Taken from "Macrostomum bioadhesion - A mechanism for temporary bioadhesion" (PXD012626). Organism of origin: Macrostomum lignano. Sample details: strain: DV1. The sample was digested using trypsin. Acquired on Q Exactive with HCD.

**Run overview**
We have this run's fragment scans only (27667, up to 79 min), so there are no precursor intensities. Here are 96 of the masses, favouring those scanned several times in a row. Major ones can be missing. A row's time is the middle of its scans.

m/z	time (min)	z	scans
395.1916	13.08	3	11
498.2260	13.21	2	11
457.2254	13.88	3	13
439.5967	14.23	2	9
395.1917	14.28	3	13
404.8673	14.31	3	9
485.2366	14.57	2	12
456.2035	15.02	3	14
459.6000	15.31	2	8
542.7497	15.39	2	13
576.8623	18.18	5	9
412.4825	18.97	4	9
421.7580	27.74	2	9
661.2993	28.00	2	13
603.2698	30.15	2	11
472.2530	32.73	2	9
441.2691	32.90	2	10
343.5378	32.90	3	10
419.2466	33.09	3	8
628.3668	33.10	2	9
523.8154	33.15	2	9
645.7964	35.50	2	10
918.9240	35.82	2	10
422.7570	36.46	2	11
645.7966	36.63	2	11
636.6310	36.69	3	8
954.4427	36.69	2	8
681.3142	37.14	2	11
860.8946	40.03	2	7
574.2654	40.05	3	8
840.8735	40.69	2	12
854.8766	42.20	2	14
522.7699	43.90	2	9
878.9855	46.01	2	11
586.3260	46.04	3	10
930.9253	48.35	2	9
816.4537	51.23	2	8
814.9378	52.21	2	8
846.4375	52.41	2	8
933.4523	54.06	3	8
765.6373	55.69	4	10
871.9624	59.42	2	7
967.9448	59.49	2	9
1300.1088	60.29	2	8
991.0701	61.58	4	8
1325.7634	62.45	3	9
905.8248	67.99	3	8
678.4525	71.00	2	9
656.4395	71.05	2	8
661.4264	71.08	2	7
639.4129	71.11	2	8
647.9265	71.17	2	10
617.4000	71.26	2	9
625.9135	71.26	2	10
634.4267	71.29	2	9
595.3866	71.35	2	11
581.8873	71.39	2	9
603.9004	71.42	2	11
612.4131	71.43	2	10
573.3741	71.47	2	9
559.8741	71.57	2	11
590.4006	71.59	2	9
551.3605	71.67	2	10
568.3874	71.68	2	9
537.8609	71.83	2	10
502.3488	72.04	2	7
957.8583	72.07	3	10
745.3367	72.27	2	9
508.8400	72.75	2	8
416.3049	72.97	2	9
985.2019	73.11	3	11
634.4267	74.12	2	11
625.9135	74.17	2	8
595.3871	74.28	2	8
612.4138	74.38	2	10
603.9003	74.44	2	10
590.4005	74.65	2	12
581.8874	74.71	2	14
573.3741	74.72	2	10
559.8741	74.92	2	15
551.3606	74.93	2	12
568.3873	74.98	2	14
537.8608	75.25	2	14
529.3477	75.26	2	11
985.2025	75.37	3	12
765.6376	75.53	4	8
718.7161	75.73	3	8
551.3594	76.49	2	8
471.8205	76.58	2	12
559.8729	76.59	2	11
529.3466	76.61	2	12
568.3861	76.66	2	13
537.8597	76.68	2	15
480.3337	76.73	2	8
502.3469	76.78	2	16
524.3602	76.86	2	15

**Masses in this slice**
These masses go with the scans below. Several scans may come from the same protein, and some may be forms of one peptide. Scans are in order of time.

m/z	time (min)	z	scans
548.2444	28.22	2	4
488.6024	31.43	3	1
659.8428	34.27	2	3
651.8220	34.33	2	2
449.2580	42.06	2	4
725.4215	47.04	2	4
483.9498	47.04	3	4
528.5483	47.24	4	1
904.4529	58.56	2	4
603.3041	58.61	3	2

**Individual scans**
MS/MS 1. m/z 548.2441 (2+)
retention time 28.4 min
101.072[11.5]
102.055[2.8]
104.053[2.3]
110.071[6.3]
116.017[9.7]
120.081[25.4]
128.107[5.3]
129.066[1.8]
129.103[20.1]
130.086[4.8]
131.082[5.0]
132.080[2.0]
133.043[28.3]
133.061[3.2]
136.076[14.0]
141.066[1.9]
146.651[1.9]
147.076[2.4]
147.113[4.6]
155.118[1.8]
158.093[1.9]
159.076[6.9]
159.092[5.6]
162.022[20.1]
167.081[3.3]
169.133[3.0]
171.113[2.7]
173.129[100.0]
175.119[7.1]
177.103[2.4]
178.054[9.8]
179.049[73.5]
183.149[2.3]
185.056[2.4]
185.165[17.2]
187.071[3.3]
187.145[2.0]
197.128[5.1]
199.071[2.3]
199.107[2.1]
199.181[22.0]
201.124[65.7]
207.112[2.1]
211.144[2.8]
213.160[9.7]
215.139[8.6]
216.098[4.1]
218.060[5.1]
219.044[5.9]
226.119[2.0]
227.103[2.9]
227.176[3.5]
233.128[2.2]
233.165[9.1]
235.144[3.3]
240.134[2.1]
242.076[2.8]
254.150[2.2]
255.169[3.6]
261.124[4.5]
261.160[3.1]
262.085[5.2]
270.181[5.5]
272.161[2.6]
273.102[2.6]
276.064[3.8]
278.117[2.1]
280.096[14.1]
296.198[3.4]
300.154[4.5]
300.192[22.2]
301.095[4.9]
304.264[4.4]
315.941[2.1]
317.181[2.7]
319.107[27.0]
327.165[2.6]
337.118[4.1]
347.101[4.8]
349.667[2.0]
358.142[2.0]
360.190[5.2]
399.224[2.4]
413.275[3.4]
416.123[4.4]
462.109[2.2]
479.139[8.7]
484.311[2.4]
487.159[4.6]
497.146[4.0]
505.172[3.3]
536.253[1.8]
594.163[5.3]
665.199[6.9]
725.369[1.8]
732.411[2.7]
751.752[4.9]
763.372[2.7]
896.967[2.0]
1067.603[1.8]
Interpretation: TVVIADC[Carbamidomethyl]GTC[Carbamidomethyl] [0.99]
Source protein: peptidylprolyl isomerase (A0A1I8I3L9)
Annotated peaks:
179.049 → y1
280.096 → y2
337.118 → y3
497.146 → y4
201.124 → b2
300.192 → b3
413.275 → b4
484.311 → b5
262.085 → y2-H2O
319.107 → y3-H2O
479.139 → y4-H2O
594.163 → y5-H2O
665.199 → y6-H2O
173.129 → a2
131.082 → internal-GT-CO
141.066 → internal-GT-H2O
159.076 → internal-GT
185.165 → internal-VI-CO
187.071 → internal-AD
213.160 → internal-VI
218.060 → internal-C[Carbamidomethyl]G
276.064 → internal-DC[Carbamidomethyl]
300.154 → internal-IAD
347.101 → internal-ADC[Carbamidomethyl]
399.224 → internal-VIAD
133.043 → imm. C(cam)

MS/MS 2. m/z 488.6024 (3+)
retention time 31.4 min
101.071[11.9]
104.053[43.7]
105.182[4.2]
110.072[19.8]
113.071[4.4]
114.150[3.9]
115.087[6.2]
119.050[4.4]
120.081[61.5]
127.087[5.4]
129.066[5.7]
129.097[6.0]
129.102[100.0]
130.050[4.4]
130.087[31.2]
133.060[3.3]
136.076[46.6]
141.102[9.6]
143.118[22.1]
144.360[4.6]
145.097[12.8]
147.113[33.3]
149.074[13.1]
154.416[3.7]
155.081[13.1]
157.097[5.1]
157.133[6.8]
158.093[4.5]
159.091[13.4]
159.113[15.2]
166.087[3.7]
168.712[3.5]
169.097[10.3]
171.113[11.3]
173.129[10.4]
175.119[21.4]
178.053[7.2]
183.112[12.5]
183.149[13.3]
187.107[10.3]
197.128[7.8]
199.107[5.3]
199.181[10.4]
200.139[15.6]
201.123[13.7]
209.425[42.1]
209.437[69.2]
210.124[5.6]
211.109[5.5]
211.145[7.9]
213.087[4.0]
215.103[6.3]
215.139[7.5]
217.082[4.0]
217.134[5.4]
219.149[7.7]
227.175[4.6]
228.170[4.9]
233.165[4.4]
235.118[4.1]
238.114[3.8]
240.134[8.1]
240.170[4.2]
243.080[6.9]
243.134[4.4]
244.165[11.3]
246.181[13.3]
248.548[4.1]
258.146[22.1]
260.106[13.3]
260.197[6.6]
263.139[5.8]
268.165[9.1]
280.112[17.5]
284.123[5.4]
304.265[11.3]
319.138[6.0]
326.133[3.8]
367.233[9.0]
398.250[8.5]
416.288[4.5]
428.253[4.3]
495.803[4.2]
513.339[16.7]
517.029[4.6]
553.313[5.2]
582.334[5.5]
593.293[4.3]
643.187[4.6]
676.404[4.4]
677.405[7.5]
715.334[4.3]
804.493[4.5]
Interpretation: MQVDSVKYPGIVK [0.99]
Source protein: Phosphate carrier protein, mitochondrial (A0A1I8IM90)
Annotated peaks:
147.113 → y1
246.181 → y2
416.288 → y4
513.339 → y5
676.404 → y6
804.493 → y7
495.803 → y9(2+)
553.313 → y10(2+)
260.106 → b2
129.102 → y1-H2O
130.087 → y1-NH3
228.170 → y2-H2O
243.080 → b2-NH3
268.165 → internal-PGI
367.233 → internal-PGIV
101.071 → imm. Q
104.053 → imm. M
136.076 → imm. Y

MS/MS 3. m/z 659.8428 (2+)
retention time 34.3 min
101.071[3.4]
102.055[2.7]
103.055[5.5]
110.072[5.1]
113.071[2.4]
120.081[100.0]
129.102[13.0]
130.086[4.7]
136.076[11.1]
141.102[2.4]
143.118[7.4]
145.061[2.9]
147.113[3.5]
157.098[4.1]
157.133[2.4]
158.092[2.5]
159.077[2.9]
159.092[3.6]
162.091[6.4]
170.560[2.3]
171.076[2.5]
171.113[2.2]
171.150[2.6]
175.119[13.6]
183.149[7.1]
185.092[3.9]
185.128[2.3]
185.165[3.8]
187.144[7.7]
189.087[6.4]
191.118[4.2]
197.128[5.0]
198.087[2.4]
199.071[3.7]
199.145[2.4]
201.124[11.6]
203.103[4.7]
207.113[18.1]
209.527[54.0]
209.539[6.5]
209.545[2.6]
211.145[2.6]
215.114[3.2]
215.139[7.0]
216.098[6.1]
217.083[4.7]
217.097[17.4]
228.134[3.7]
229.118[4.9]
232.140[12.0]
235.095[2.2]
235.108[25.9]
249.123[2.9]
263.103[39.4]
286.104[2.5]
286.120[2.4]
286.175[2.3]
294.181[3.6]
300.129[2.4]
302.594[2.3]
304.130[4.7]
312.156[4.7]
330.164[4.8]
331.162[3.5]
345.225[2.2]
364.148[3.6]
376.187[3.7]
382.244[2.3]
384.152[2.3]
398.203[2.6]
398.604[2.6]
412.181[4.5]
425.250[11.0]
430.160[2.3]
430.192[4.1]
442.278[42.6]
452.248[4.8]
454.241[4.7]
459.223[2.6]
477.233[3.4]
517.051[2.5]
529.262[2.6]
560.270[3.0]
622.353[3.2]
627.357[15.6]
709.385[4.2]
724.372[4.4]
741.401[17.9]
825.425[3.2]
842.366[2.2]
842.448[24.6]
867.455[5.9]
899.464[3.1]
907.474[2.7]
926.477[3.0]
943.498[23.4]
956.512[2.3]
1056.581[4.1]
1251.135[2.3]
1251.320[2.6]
Interpretation: FDITTNGQPLGR [0.99]
Source protein: peptidylprolyl isomerase (A0A1I8I3L9)
Annotated peaks:
175.119 → y1
232.140 → y2
345.225 → y3
442.278 → y4
627.357 → y6
741.401 → y7
842.448 → y8
943.498 → y9
1056.581 → y10
263.103 → b2
376.187 → b3
477.233 → b4
158.092 → y1-NH3
215.114 → y2-NH3
425.250 → y4-NH3
724.372 → y7-NH3
825.425 → y8-NH3
926.477 → y9-NH3
459.223 → b4-H2O
560.270 → b5-H2O
235.108 → a2
143.118 → internal-LG-CO
171.113 → internal-LG
183.149 → internal-PL-CO
185.092 → internal-TT-H2O
187.144 → internal-IT-CO
197.128 → internal-IT-H2O
198.087 → internal-TN-H2O
201.124 → internal-DI-CO
203.103 → internal-TT
211.145 → internal-PL
215.139 → internal-IT
216.098 → internal-TN
229.118 → internal-DI
300.129 → internal-NGQ
312.156 → internal-DIT-H2O
330.164 → internal-DIT
101.071 → imm. Q
120.081 → imm. F

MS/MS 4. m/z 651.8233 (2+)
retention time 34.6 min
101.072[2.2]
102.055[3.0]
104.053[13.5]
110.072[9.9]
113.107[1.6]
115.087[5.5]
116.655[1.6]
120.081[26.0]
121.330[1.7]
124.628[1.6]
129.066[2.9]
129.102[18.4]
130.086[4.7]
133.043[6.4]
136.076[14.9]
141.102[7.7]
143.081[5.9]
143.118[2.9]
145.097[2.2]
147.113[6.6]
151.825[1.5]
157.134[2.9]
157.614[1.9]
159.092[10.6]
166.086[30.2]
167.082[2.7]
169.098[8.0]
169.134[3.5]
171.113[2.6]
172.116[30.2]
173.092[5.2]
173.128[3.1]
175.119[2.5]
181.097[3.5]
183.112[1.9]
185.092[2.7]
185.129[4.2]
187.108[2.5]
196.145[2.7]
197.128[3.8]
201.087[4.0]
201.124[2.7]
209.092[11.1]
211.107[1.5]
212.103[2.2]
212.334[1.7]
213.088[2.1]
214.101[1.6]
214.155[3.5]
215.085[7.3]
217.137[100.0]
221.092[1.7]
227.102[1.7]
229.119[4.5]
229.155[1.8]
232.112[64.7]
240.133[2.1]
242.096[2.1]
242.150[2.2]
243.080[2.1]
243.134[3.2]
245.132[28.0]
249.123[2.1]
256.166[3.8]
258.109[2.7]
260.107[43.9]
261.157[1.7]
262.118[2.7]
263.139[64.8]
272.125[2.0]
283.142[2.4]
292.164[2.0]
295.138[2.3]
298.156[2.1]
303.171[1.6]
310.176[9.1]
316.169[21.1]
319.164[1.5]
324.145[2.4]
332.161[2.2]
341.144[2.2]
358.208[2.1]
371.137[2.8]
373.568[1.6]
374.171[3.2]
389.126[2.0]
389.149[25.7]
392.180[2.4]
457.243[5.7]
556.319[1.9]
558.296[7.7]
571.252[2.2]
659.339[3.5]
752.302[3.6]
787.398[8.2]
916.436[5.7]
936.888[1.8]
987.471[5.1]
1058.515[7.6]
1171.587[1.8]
Interpretation: MLAAEGATTFYK [0.99]
Source protein: Phosphate carrier protein, mitochondrial (A0A1I8IM90)
Annotated peaks:
147.113 → y1
310.176 → y2
457.243 → y3
558.296 → y4
659.339 → y5
787.398 → y7
916.436 → y8
987.471 → y9
1058.515 → y10
1171.587 → y11
245.132 → b2
316.169 → b3
129.102 → y1-H2O
130.086 → y1-NH3
292.164 → y2-H2O
298.156 → b3-H2O
217.137 → a2
256.166 → internal-LAA
258.109 → internal-AEG
272.125 → internal-AAE
102.055 → imm. E
104.053 → imm. M
120.081 → imm. F
136.076 → imm. Y

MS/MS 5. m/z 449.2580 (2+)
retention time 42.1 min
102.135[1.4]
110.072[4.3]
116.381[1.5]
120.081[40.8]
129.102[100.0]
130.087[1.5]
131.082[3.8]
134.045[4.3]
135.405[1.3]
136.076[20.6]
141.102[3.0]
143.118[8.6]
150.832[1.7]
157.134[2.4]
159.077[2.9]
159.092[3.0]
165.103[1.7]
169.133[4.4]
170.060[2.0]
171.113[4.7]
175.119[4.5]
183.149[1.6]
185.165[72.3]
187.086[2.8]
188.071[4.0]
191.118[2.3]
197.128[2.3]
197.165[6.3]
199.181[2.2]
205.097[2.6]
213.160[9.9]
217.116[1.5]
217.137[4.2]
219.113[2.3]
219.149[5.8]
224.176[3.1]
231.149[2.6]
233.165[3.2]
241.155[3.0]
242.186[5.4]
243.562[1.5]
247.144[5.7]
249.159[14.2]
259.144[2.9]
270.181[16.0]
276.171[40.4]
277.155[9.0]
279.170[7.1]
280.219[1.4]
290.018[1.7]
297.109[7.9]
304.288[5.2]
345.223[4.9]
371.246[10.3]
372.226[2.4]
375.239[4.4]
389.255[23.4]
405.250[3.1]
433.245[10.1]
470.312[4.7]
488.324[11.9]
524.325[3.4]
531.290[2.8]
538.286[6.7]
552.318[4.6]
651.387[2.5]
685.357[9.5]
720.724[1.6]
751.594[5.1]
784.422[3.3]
Interpretation: IVFKLYD [0.85]
Source protein: peptidylprolyl isomerase (A0A1I8I3L9)
Annotated peaks:
134.045 → y1
297.109 → y2
538.286 → y4
685.357 → y5
784.422 → y6
213.160 → b2
488.324 → b4
470.312 → b4-H2O
185.165 → a2
375.239 → internal-VFK
389.255 → internal-FKL
405.250 → internal-KLY
552.318 → internal-FKLY
120.081 → imm. F
136.076 → imm. Y

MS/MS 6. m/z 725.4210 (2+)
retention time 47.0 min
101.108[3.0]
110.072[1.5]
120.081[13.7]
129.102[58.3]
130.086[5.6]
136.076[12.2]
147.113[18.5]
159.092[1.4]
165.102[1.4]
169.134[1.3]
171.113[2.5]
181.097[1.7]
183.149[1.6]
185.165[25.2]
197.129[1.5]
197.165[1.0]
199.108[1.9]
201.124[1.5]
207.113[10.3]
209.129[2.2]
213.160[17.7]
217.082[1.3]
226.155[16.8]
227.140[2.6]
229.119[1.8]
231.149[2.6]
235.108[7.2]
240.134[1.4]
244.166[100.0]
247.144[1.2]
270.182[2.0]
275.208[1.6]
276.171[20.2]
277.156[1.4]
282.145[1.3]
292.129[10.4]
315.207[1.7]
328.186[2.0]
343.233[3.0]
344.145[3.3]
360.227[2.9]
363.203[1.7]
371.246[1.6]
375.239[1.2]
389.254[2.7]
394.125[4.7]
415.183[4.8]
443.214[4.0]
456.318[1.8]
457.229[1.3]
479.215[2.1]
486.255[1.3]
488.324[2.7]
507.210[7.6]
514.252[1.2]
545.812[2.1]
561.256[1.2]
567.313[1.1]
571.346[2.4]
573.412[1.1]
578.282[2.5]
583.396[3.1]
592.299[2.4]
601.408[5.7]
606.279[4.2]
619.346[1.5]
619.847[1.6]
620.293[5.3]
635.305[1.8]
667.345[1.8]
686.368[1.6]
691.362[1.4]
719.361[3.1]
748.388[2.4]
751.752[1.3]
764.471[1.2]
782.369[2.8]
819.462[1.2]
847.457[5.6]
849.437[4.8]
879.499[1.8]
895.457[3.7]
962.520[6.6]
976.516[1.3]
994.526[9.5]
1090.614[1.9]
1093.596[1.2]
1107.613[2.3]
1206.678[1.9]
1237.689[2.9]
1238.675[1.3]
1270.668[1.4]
Compared with scan 5, this peptide measures about 552.33 Da heavier. Shared peaks include scan 5's b2 and b4. Shifted by that mass: scan 5's y1 to 686.368 (y6 here), y2 to 849.437 (y7 here), y4 to 1090.614 (y9 here), y5 to 1237.689 (y10 here).
Interpretation: IVFKLYDDLVPK [0.99]
Source protein: peptidylprolyl isomerase (A0A1I8I3L9)
Annotated peaks:
147.113 → y1
244.166 → y2
343.233 → y3
456.318 → y4
571.346 → y5
686.368 → y6
849.437 → y7
962.520 → y8
1090.614 → y9
545.812 → y9(2+)
1237.689 → y10
619.346 → y10(2+)
213.160 → b2
360.227 → b3
488.324 → b4
601.408 → b5
764.471 → b6
879.499 → b7
994.526 → b8
1107.613 → b9
1206.678 → b10
129.102 → y1-H2O
130.086 → y1-NH3
226.155 → y2-H2O
227.140 → y2-NH3
583.396 → b5-H2O
976.516 → b8-H2O
185.165 → a2
573.412 → a5
169.134 → internal-VP-CO
197.129 → internal-VP
201.124 → internal-DL-CO
229.119 → internal-DL
247.144 → internal-VF
276.171 → internal-FK
277.156 → internal-LY
328.186 → internal-DLV
344.145 → internal-DDL
375.239 → internal-VFK
389.254 → internal-FKL
394.125 → internal-YDD
443.214 → internal-DDLV
507.210 → internal-LYDD
101.108 → imm. K
120.081 → imm. F
136.076 → imm. Y
619.847 → y10(2+)+i

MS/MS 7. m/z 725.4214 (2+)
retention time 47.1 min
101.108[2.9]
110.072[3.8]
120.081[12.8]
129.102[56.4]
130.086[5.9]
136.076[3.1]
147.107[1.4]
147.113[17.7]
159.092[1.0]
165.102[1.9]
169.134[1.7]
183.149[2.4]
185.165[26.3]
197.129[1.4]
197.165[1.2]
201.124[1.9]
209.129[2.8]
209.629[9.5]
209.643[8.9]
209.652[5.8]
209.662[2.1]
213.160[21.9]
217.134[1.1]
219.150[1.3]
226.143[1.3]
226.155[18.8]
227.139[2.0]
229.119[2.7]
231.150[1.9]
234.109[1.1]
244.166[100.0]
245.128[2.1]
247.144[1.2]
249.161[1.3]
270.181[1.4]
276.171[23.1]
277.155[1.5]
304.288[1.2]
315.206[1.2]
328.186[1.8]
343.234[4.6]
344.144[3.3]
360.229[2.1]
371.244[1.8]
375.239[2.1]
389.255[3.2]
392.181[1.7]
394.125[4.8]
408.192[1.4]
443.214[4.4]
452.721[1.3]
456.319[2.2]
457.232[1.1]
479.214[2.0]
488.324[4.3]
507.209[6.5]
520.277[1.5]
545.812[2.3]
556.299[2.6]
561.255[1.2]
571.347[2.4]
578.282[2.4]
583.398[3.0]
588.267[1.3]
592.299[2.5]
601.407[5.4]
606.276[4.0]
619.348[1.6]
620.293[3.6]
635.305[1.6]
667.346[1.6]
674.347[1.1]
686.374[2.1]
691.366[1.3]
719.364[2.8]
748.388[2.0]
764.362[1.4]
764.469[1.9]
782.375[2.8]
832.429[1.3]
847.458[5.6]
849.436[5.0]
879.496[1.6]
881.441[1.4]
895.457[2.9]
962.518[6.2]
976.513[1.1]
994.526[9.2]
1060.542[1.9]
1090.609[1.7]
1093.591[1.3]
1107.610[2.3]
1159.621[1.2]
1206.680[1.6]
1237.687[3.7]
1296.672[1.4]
Same precursor as scan 6 and at about the same time. Recurring here: scan 6's y5, y6, y7, y8, y9, y9(2+), y10 and y10(2+).
Interpretation: IVFKLYDDLVPK [0.99]
Source protein: peptidylprolyl isomerase (A0A1I8I3L9)
Annotated peaks:
147.113 → y1
244.166 → y2
343.234 → y3
456.319 → y4
571.347 → y5
686.374 → y6
849.436 → y7
962.518 → y8
1090.609 → y9
545.812 → y9(2+)
1237.687 → y10
619.348 → y10(2+)
213.160 → b2
360.229 → b3
488.324 → b4
601.407 → b5
764.469 → b6
879.496 → b7
994.526 → b8
1107.610 → b9
1206.680 → b10
129.102 → y1-H2O
130.086 → y1-NH3
226.155 → y2-H2O
227.139 → y2-NH3
583.398 → b5-H2O
976.513 → b8-H2O
185.165 → a2
169.134 → internal-VP-CO
197.129 → internal-VP
201.124 → internal-DL-CO
219.150 → internal-VF-CO
229.119 → internal-DL
247.144 → internal-VF
249.161 → internal-LY-CO
276.171 → internal-FK
277.155 → internal-LY
328.186 → internal-DLV
344.144 → internal-DDL
375.239 → internal-VFK
389.255 → internal-FKL
392.181 → internal-LYD
394.125 → internal-YDD
443.214 → internal-DDLV
507.209 → internal-LYDD
520.277 → internal-KLYD
101.108 → imm. K
120.081 → imm. F
136.076 → imm. Y

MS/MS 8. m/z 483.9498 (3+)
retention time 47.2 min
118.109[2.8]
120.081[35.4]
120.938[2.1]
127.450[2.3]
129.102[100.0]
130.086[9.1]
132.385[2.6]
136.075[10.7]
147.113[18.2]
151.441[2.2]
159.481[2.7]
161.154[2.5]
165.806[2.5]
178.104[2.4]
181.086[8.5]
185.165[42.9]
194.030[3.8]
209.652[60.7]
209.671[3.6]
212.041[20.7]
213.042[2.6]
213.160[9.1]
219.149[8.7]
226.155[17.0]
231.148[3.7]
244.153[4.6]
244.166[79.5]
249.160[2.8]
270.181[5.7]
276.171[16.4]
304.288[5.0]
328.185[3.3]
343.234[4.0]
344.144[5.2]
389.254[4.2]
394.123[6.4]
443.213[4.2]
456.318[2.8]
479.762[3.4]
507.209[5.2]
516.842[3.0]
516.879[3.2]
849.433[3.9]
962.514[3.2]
The same neutral mass as scan 6, at another charge and at about the same time. Recurring here: that scan's b2, y1, y2, y3, y4, y7 and y8.
Interpretation: IVFKLYDDLVPK [0.99]
Source protein: peptidylprolyl isomerase (A0A1I8I3L9)
Annotated peaks:
147.113 → y1
244.166 → y2
343.234 → y3
456.318 → y4
849.433 → y7
962.514 → y8
213.160 → b2
129.102 → y1-H2O
130.086 → y1-NH3
226.155 → y2-H2O
185.165 → a2
276.171 → internal-FK
328.185 → internal-DLV
344.144 → internal-DDL
389.254 → internal-FKL
394.123 → internal-YDD
443.213 → internal-DDLV
507.209 → internal-LYDD
120.081 → imm. F
136.075 → imm. Y

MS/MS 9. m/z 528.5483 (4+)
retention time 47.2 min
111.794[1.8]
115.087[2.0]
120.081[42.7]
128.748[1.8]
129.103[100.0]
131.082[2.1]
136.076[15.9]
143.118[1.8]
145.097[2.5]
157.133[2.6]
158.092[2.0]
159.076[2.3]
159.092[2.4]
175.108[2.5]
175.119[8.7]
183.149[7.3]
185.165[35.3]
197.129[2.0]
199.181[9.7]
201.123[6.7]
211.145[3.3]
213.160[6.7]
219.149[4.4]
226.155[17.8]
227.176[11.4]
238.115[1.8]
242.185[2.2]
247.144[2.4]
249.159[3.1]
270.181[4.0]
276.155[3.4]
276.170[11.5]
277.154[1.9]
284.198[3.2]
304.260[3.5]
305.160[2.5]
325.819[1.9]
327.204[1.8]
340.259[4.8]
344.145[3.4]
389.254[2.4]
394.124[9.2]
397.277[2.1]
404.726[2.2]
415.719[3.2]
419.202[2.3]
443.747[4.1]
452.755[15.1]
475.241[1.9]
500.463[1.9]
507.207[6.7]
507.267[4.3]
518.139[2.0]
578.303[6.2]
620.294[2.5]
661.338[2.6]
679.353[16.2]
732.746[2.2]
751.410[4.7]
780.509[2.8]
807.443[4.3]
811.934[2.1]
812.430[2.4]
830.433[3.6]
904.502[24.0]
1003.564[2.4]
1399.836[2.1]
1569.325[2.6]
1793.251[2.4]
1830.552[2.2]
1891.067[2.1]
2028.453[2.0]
Interpretation: IVFKLYDDLVPKTAANFR with an M+1 precursor [0.99]
Source protein: peptidylprolyl isomerase (A0A1I8I3L9)
Annotated peaks:
175.119 → y1
507.267 → y4
578.303 → y5
679.353 → y6
807.443 → y7
904.502 → y8
452.755 → y8(2+)
1003.564 → y9
811.934 → y14(2+)
213.160 → b2
158.092 → y1-NH3
305.160 → y2-NH3
419.202 → y3-NH3
661.338 → y6-H2O
443.747 → y8-H2O(2+)
185.165 → a2
327.204 → internal-PKT
344.145 → internal-DDL
389.254 → internal-FKL
394.124 → internal-YDD
507.207 → internal-LYDD
120.081 → imm. F
136.076 → imm. Y
812.430 → y14(2+)+i

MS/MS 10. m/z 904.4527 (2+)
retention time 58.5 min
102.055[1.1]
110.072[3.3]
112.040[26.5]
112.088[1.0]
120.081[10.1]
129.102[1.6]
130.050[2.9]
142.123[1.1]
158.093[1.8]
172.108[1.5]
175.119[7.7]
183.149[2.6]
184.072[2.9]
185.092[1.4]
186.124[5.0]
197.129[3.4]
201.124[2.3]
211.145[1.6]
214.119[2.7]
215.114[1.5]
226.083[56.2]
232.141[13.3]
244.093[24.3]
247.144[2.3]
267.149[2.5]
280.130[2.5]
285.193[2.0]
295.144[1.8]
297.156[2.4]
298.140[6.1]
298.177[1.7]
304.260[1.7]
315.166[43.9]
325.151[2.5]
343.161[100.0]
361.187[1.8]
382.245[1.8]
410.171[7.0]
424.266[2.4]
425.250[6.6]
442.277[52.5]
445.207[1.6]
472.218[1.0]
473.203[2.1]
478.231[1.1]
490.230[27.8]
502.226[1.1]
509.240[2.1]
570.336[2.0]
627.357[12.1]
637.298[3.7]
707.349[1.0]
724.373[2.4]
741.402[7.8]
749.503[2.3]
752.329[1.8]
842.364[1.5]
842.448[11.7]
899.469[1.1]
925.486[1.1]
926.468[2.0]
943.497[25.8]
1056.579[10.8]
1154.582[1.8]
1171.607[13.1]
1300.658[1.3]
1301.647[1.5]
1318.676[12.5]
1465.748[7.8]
Against scan 3, this peptide measures about 489.22 Da heavier. The peaks in common include scan 3's y1, y2, y4, y6, y7, y8, y9 and y10. Shifted by that mass: that scan's b2 to 752.329 (b6 here).
Interpretation: [Acetyl]-SNVFFDITTNGQPLGR [0.99]
Source protein: peptidylprolyl isomerase (A0A1I8I3L9)
Annotated peaks:
175.119 → y1
232.141 → y2
442.277 → y4
570.336 → y5
627.357 → y6
741.402 → y7
842.448 → y8
943.497 → y9
1056.579 → y10
1171.607 → y11
1318.676 → y12
1465.748 → y13
130.050 → b1
244.093 → b2
343.161 → b3
490.230 → b4
637.298 → b5
752.329 → b6
158.093 → y1-NH3
215.114 → y2-NH3
424.266 → y4-H2O
425.250 → y4-NH3
724.373 → y7-NH3
925.486 → y9-H2O
926.468 → y9-NH3
1154.582 → y11-NH3
1300.658 → y12-H2O
1301.647 → y12-NH3
226.083 → b2-H2O
325.151 → b3-H2O
472.218 → b4-H2O
473.203 → b4-NH3
102.055 → a1
315.166 → a3
183.149 → internal-PL-CO
186.124 → internal-NV-CO
211.145 → internal-PL
214.119 → internal-NV
247.144 → internal-VF
267.149 → internal-FF-CO
295.144 → internal-FF
361.187 → internal-NVF
410.171 → internal-FFD
509.240 → internal-VFFD
112.088 → imm. R-NH3
120.081 → imm. F

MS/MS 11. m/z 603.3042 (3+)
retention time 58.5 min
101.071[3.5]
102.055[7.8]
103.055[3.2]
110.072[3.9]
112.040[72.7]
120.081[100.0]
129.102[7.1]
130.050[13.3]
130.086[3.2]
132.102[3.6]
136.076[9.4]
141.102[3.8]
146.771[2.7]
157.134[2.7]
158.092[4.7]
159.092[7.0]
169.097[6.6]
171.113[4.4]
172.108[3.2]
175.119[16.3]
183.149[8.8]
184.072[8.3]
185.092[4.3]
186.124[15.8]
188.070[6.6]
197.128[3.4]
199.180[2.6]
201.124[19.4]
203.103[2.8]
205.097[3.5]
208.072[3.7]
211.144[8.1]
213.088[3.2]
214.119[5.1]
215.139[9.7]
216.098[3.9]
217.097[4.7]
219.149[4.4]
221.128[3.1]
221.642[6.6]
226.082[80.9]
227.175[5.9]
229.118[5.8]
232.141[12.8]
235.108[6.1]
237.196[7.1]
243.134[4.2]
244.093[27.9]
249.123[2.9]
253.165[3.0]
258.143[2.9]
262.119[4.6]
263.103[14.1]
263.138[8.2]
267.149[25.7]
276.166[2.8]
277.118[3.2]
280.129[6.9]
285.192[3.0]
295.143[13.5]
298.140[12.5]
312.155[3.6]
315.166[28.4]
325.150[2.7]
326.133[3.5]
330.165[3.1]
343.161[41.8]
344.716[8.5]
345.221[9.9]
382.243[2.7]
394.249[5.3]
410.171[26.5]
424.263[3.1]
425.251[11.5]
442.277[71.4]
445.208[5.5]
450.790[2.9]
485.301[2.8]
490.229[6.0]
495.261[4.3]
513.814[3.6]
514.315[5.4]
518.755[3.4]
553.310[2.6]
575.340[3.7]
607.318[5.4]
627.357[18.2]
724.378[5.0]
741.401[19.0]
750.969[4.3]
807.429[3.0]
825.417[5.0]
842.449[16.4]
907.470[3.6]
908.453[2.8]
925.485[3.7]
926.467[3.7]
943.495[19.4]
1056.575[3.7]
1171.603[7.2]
Same neutral mass as scan 10, at another charge and at about the same time. Shared peaks include scan 10's y2, y4, y6, y7, y8, y9, y10 and y11.
Interpretation: [Acetyl]-SNVFFDITTNGQPLGR [0.99]
Source protein: peptidylprolyl isomerase (A0A1I8I3L9)
Annotated peaks:
175.119 → y1
232.141 → y2
345.221 → y3
442.277 → y4
221.642 → y4(2+)
627.357 → y6
741.401 → y7
842.449 → y8
943.495 → y9
1056.575 → y10
1171.603 → y11
130.050 → b1
244.093 → b2
343.161 → b3
490.229 → b4
158.092 → y1-NH3
425.251 → y4-NH3
553.310 → y5-NH3
724.378 → y7-NH3
825.417 → y8-NH3
925.485 → y9-H2O
926.467 → y9-NH3
226.082 → b2-H2O
325.150 → b3-H2O
326.133 → b3-NH3
102.055 → a1
216.098 → a2
315.166 → a3
171.113 → internal-LG
183.149 → internal-PL-CO
185.092 → internal-TT-H2O
186.124 → internal-NV-CO
197.128 → internal-IT-H2O
201.124 → internal-DI-CO
203.103 → internal-TT
211.144 → internal-PL
214.119 → internal-NV
215.139 → internal-IT
229.118 → internal-DI
235.108 → internal-FD-CO
263.103 → internal-FD
267.149 → internal-FF-CO
295.143 → internal-FF
312.155 → internal-DIT-H2O
330.165 → internal-DIT
410.171 → internal-FFD
101.071 → imm. Q
120.081 → imm. F

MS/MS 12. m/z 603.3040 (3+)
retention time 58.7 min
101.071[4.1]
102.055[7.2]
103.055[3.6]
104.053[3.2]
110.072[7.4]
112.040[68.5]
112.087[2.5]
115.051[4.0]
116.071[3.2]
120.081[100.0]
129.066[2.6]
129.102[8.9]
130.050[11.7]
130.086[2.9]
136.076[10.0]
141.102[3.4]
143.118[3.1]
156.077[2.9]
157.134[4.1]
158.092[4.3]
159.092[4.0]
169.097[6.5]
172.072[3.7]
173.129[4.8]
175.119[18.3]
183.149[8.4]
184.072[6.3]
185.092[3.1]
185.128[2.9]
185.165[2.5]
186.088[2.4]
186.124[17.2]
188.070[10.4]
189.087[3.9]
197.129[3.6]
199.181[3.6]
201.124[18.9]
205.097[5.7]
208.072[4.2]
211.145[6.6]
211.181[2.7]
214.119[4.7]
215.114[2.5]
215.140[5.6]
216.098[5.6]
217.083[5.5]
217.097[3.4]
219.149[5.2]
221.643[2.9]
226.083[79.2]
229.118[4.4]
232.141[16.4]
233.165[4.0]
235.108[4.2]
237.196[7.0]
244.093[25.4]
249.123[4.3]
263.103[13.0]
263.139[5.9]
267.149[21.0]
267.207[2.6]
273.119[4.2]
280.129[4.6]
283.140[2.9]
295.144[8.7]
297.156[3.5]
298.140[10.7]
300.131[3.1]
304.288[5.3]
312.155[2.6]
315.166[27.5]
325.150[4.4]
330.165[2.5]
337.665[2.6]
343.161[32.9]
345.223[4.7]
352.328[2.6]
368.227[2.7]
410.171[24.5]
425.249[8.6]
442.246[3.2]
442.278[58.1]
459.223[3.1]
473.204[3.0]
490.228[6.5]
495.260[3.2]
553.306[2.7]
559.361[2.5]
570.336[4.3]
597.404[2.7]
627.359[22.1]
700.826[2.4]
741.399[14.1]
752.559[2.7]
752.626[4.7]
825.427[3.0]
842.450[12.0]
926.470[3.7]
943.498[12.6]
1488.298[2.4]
Same precursor as scan 11 and at about the same time. Shared peaks include scan 11's y2, y3, y4, y4(2+), y6, y7, y8 and y9.
Interpretation: [Acetyl]-SNVFFDITTNGQPLGR [0.99]
Source protein: peptidylprolyl isomerase (A0A1I8I3L9)
Annotated peaks:
175.119 → y1
232.141 → y2
345.223 → y3
442.278 → y4
221.643 → y4(2+)
570.336 → y5
627.359 → y6
741.399 → y7
842.450 → y8
943.498 → y9
130.050 → b1
244.093 → b2
343.161 → b3
490.228 → b4
158.092 → y1-NH3
215.114 → y2-NH3
425.249 → y4-NH3
553.306 → y5-NH3
825.427 → y8-NH3
926.470 → y9-NH3
226.083 → b2-H2O
325.150 → b3-H2O
473.204 → b4-NH3
102.055 → a1
216.098 → a2
315.166 → a3
172.072 → internal-NG
183.149 → internal-PL-CO
186.088 → internal-GQ
186.124 → internal-NV-CO
197.129 → internal-IT-H2O
201.124 → internal-DI-CO
211.145 → internal-PL
214.119 → internal-NV
215.140 → internal-IT
229.118 → internal-DI
235.108 → internal-FD-CO
263.103 → internal-FD
267.149 → internal-FF-CO
273.119 → internal-TNG
283.140 → internal-GQP
295.144 → internal-FF
300.131 → internal-NGQ
312.155 → internal-DIT-H2O
330.165 → internal-DIT
410.171 → internal-FFD
101.071 → imm. Q
112.087 → imm. R-NH3
120.081 → imm. F

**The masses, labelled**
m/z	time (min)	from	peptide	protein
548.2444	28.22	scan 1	TVVIADC[Carbamidomethyl]GTC[Carbamidomethyl]	peptidylprolyl isomerase (A0A1I8I3L9)
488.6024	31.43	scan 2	MQVDSVKYPGIVK	Phosphate carrier protein, mitochondrial (A0A1I8IM90)
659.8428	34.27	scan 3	FDITTNGQPLGR	peptidylprolyl isomerase (A0A1I8I3L9)
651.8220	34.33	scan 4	MLAAEGATTFYK	Phosphate carrier protein, mitochondrial (A0A1I8IM90)
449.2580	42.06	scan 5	IVFKLYD	peptidylprolyl isomerase (A0A1I8I3L9)
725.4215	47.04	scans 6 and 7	IVFKLYDDLVPK	peptidylprolyl isomerase (A0A1I8I3L9)
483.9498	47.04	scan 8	IVFKLYDDLVPK	peptidylprolyl isomerase (A0A1I8I3L9)
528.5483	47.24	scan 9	IVFKLYDDLVPKTAANFR with an M+1 precursor	peptidylprolyl isomerase (A0A1I8I3L9)
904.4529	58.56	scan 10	[Acetyl]-SNVFFDITTNGQPLGR	peptidylprolyl isomerase (A0A1I8I3L9)
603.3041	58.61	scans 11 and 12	[Acetyl]-SNVFFDITTNGQPLGR	peptidylprolyl isomerase (A0A1I8I3L9)

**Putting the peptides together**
- Scans 1, 3, 5, 6, 7, 8, 9, 10, 11 and 12: 6 peptides of peptidylprolyl isomerase (A0A1I8I3L9). These scans cover residues 163-196 and 321-330 of its 330 residues.
- Scans 2 and 4: 2 peptides of Phosphate carrier protein, mitochondrial (A0A1I8IM90). These scans cover residues 201-213 and 315-326 of its 1106 residues.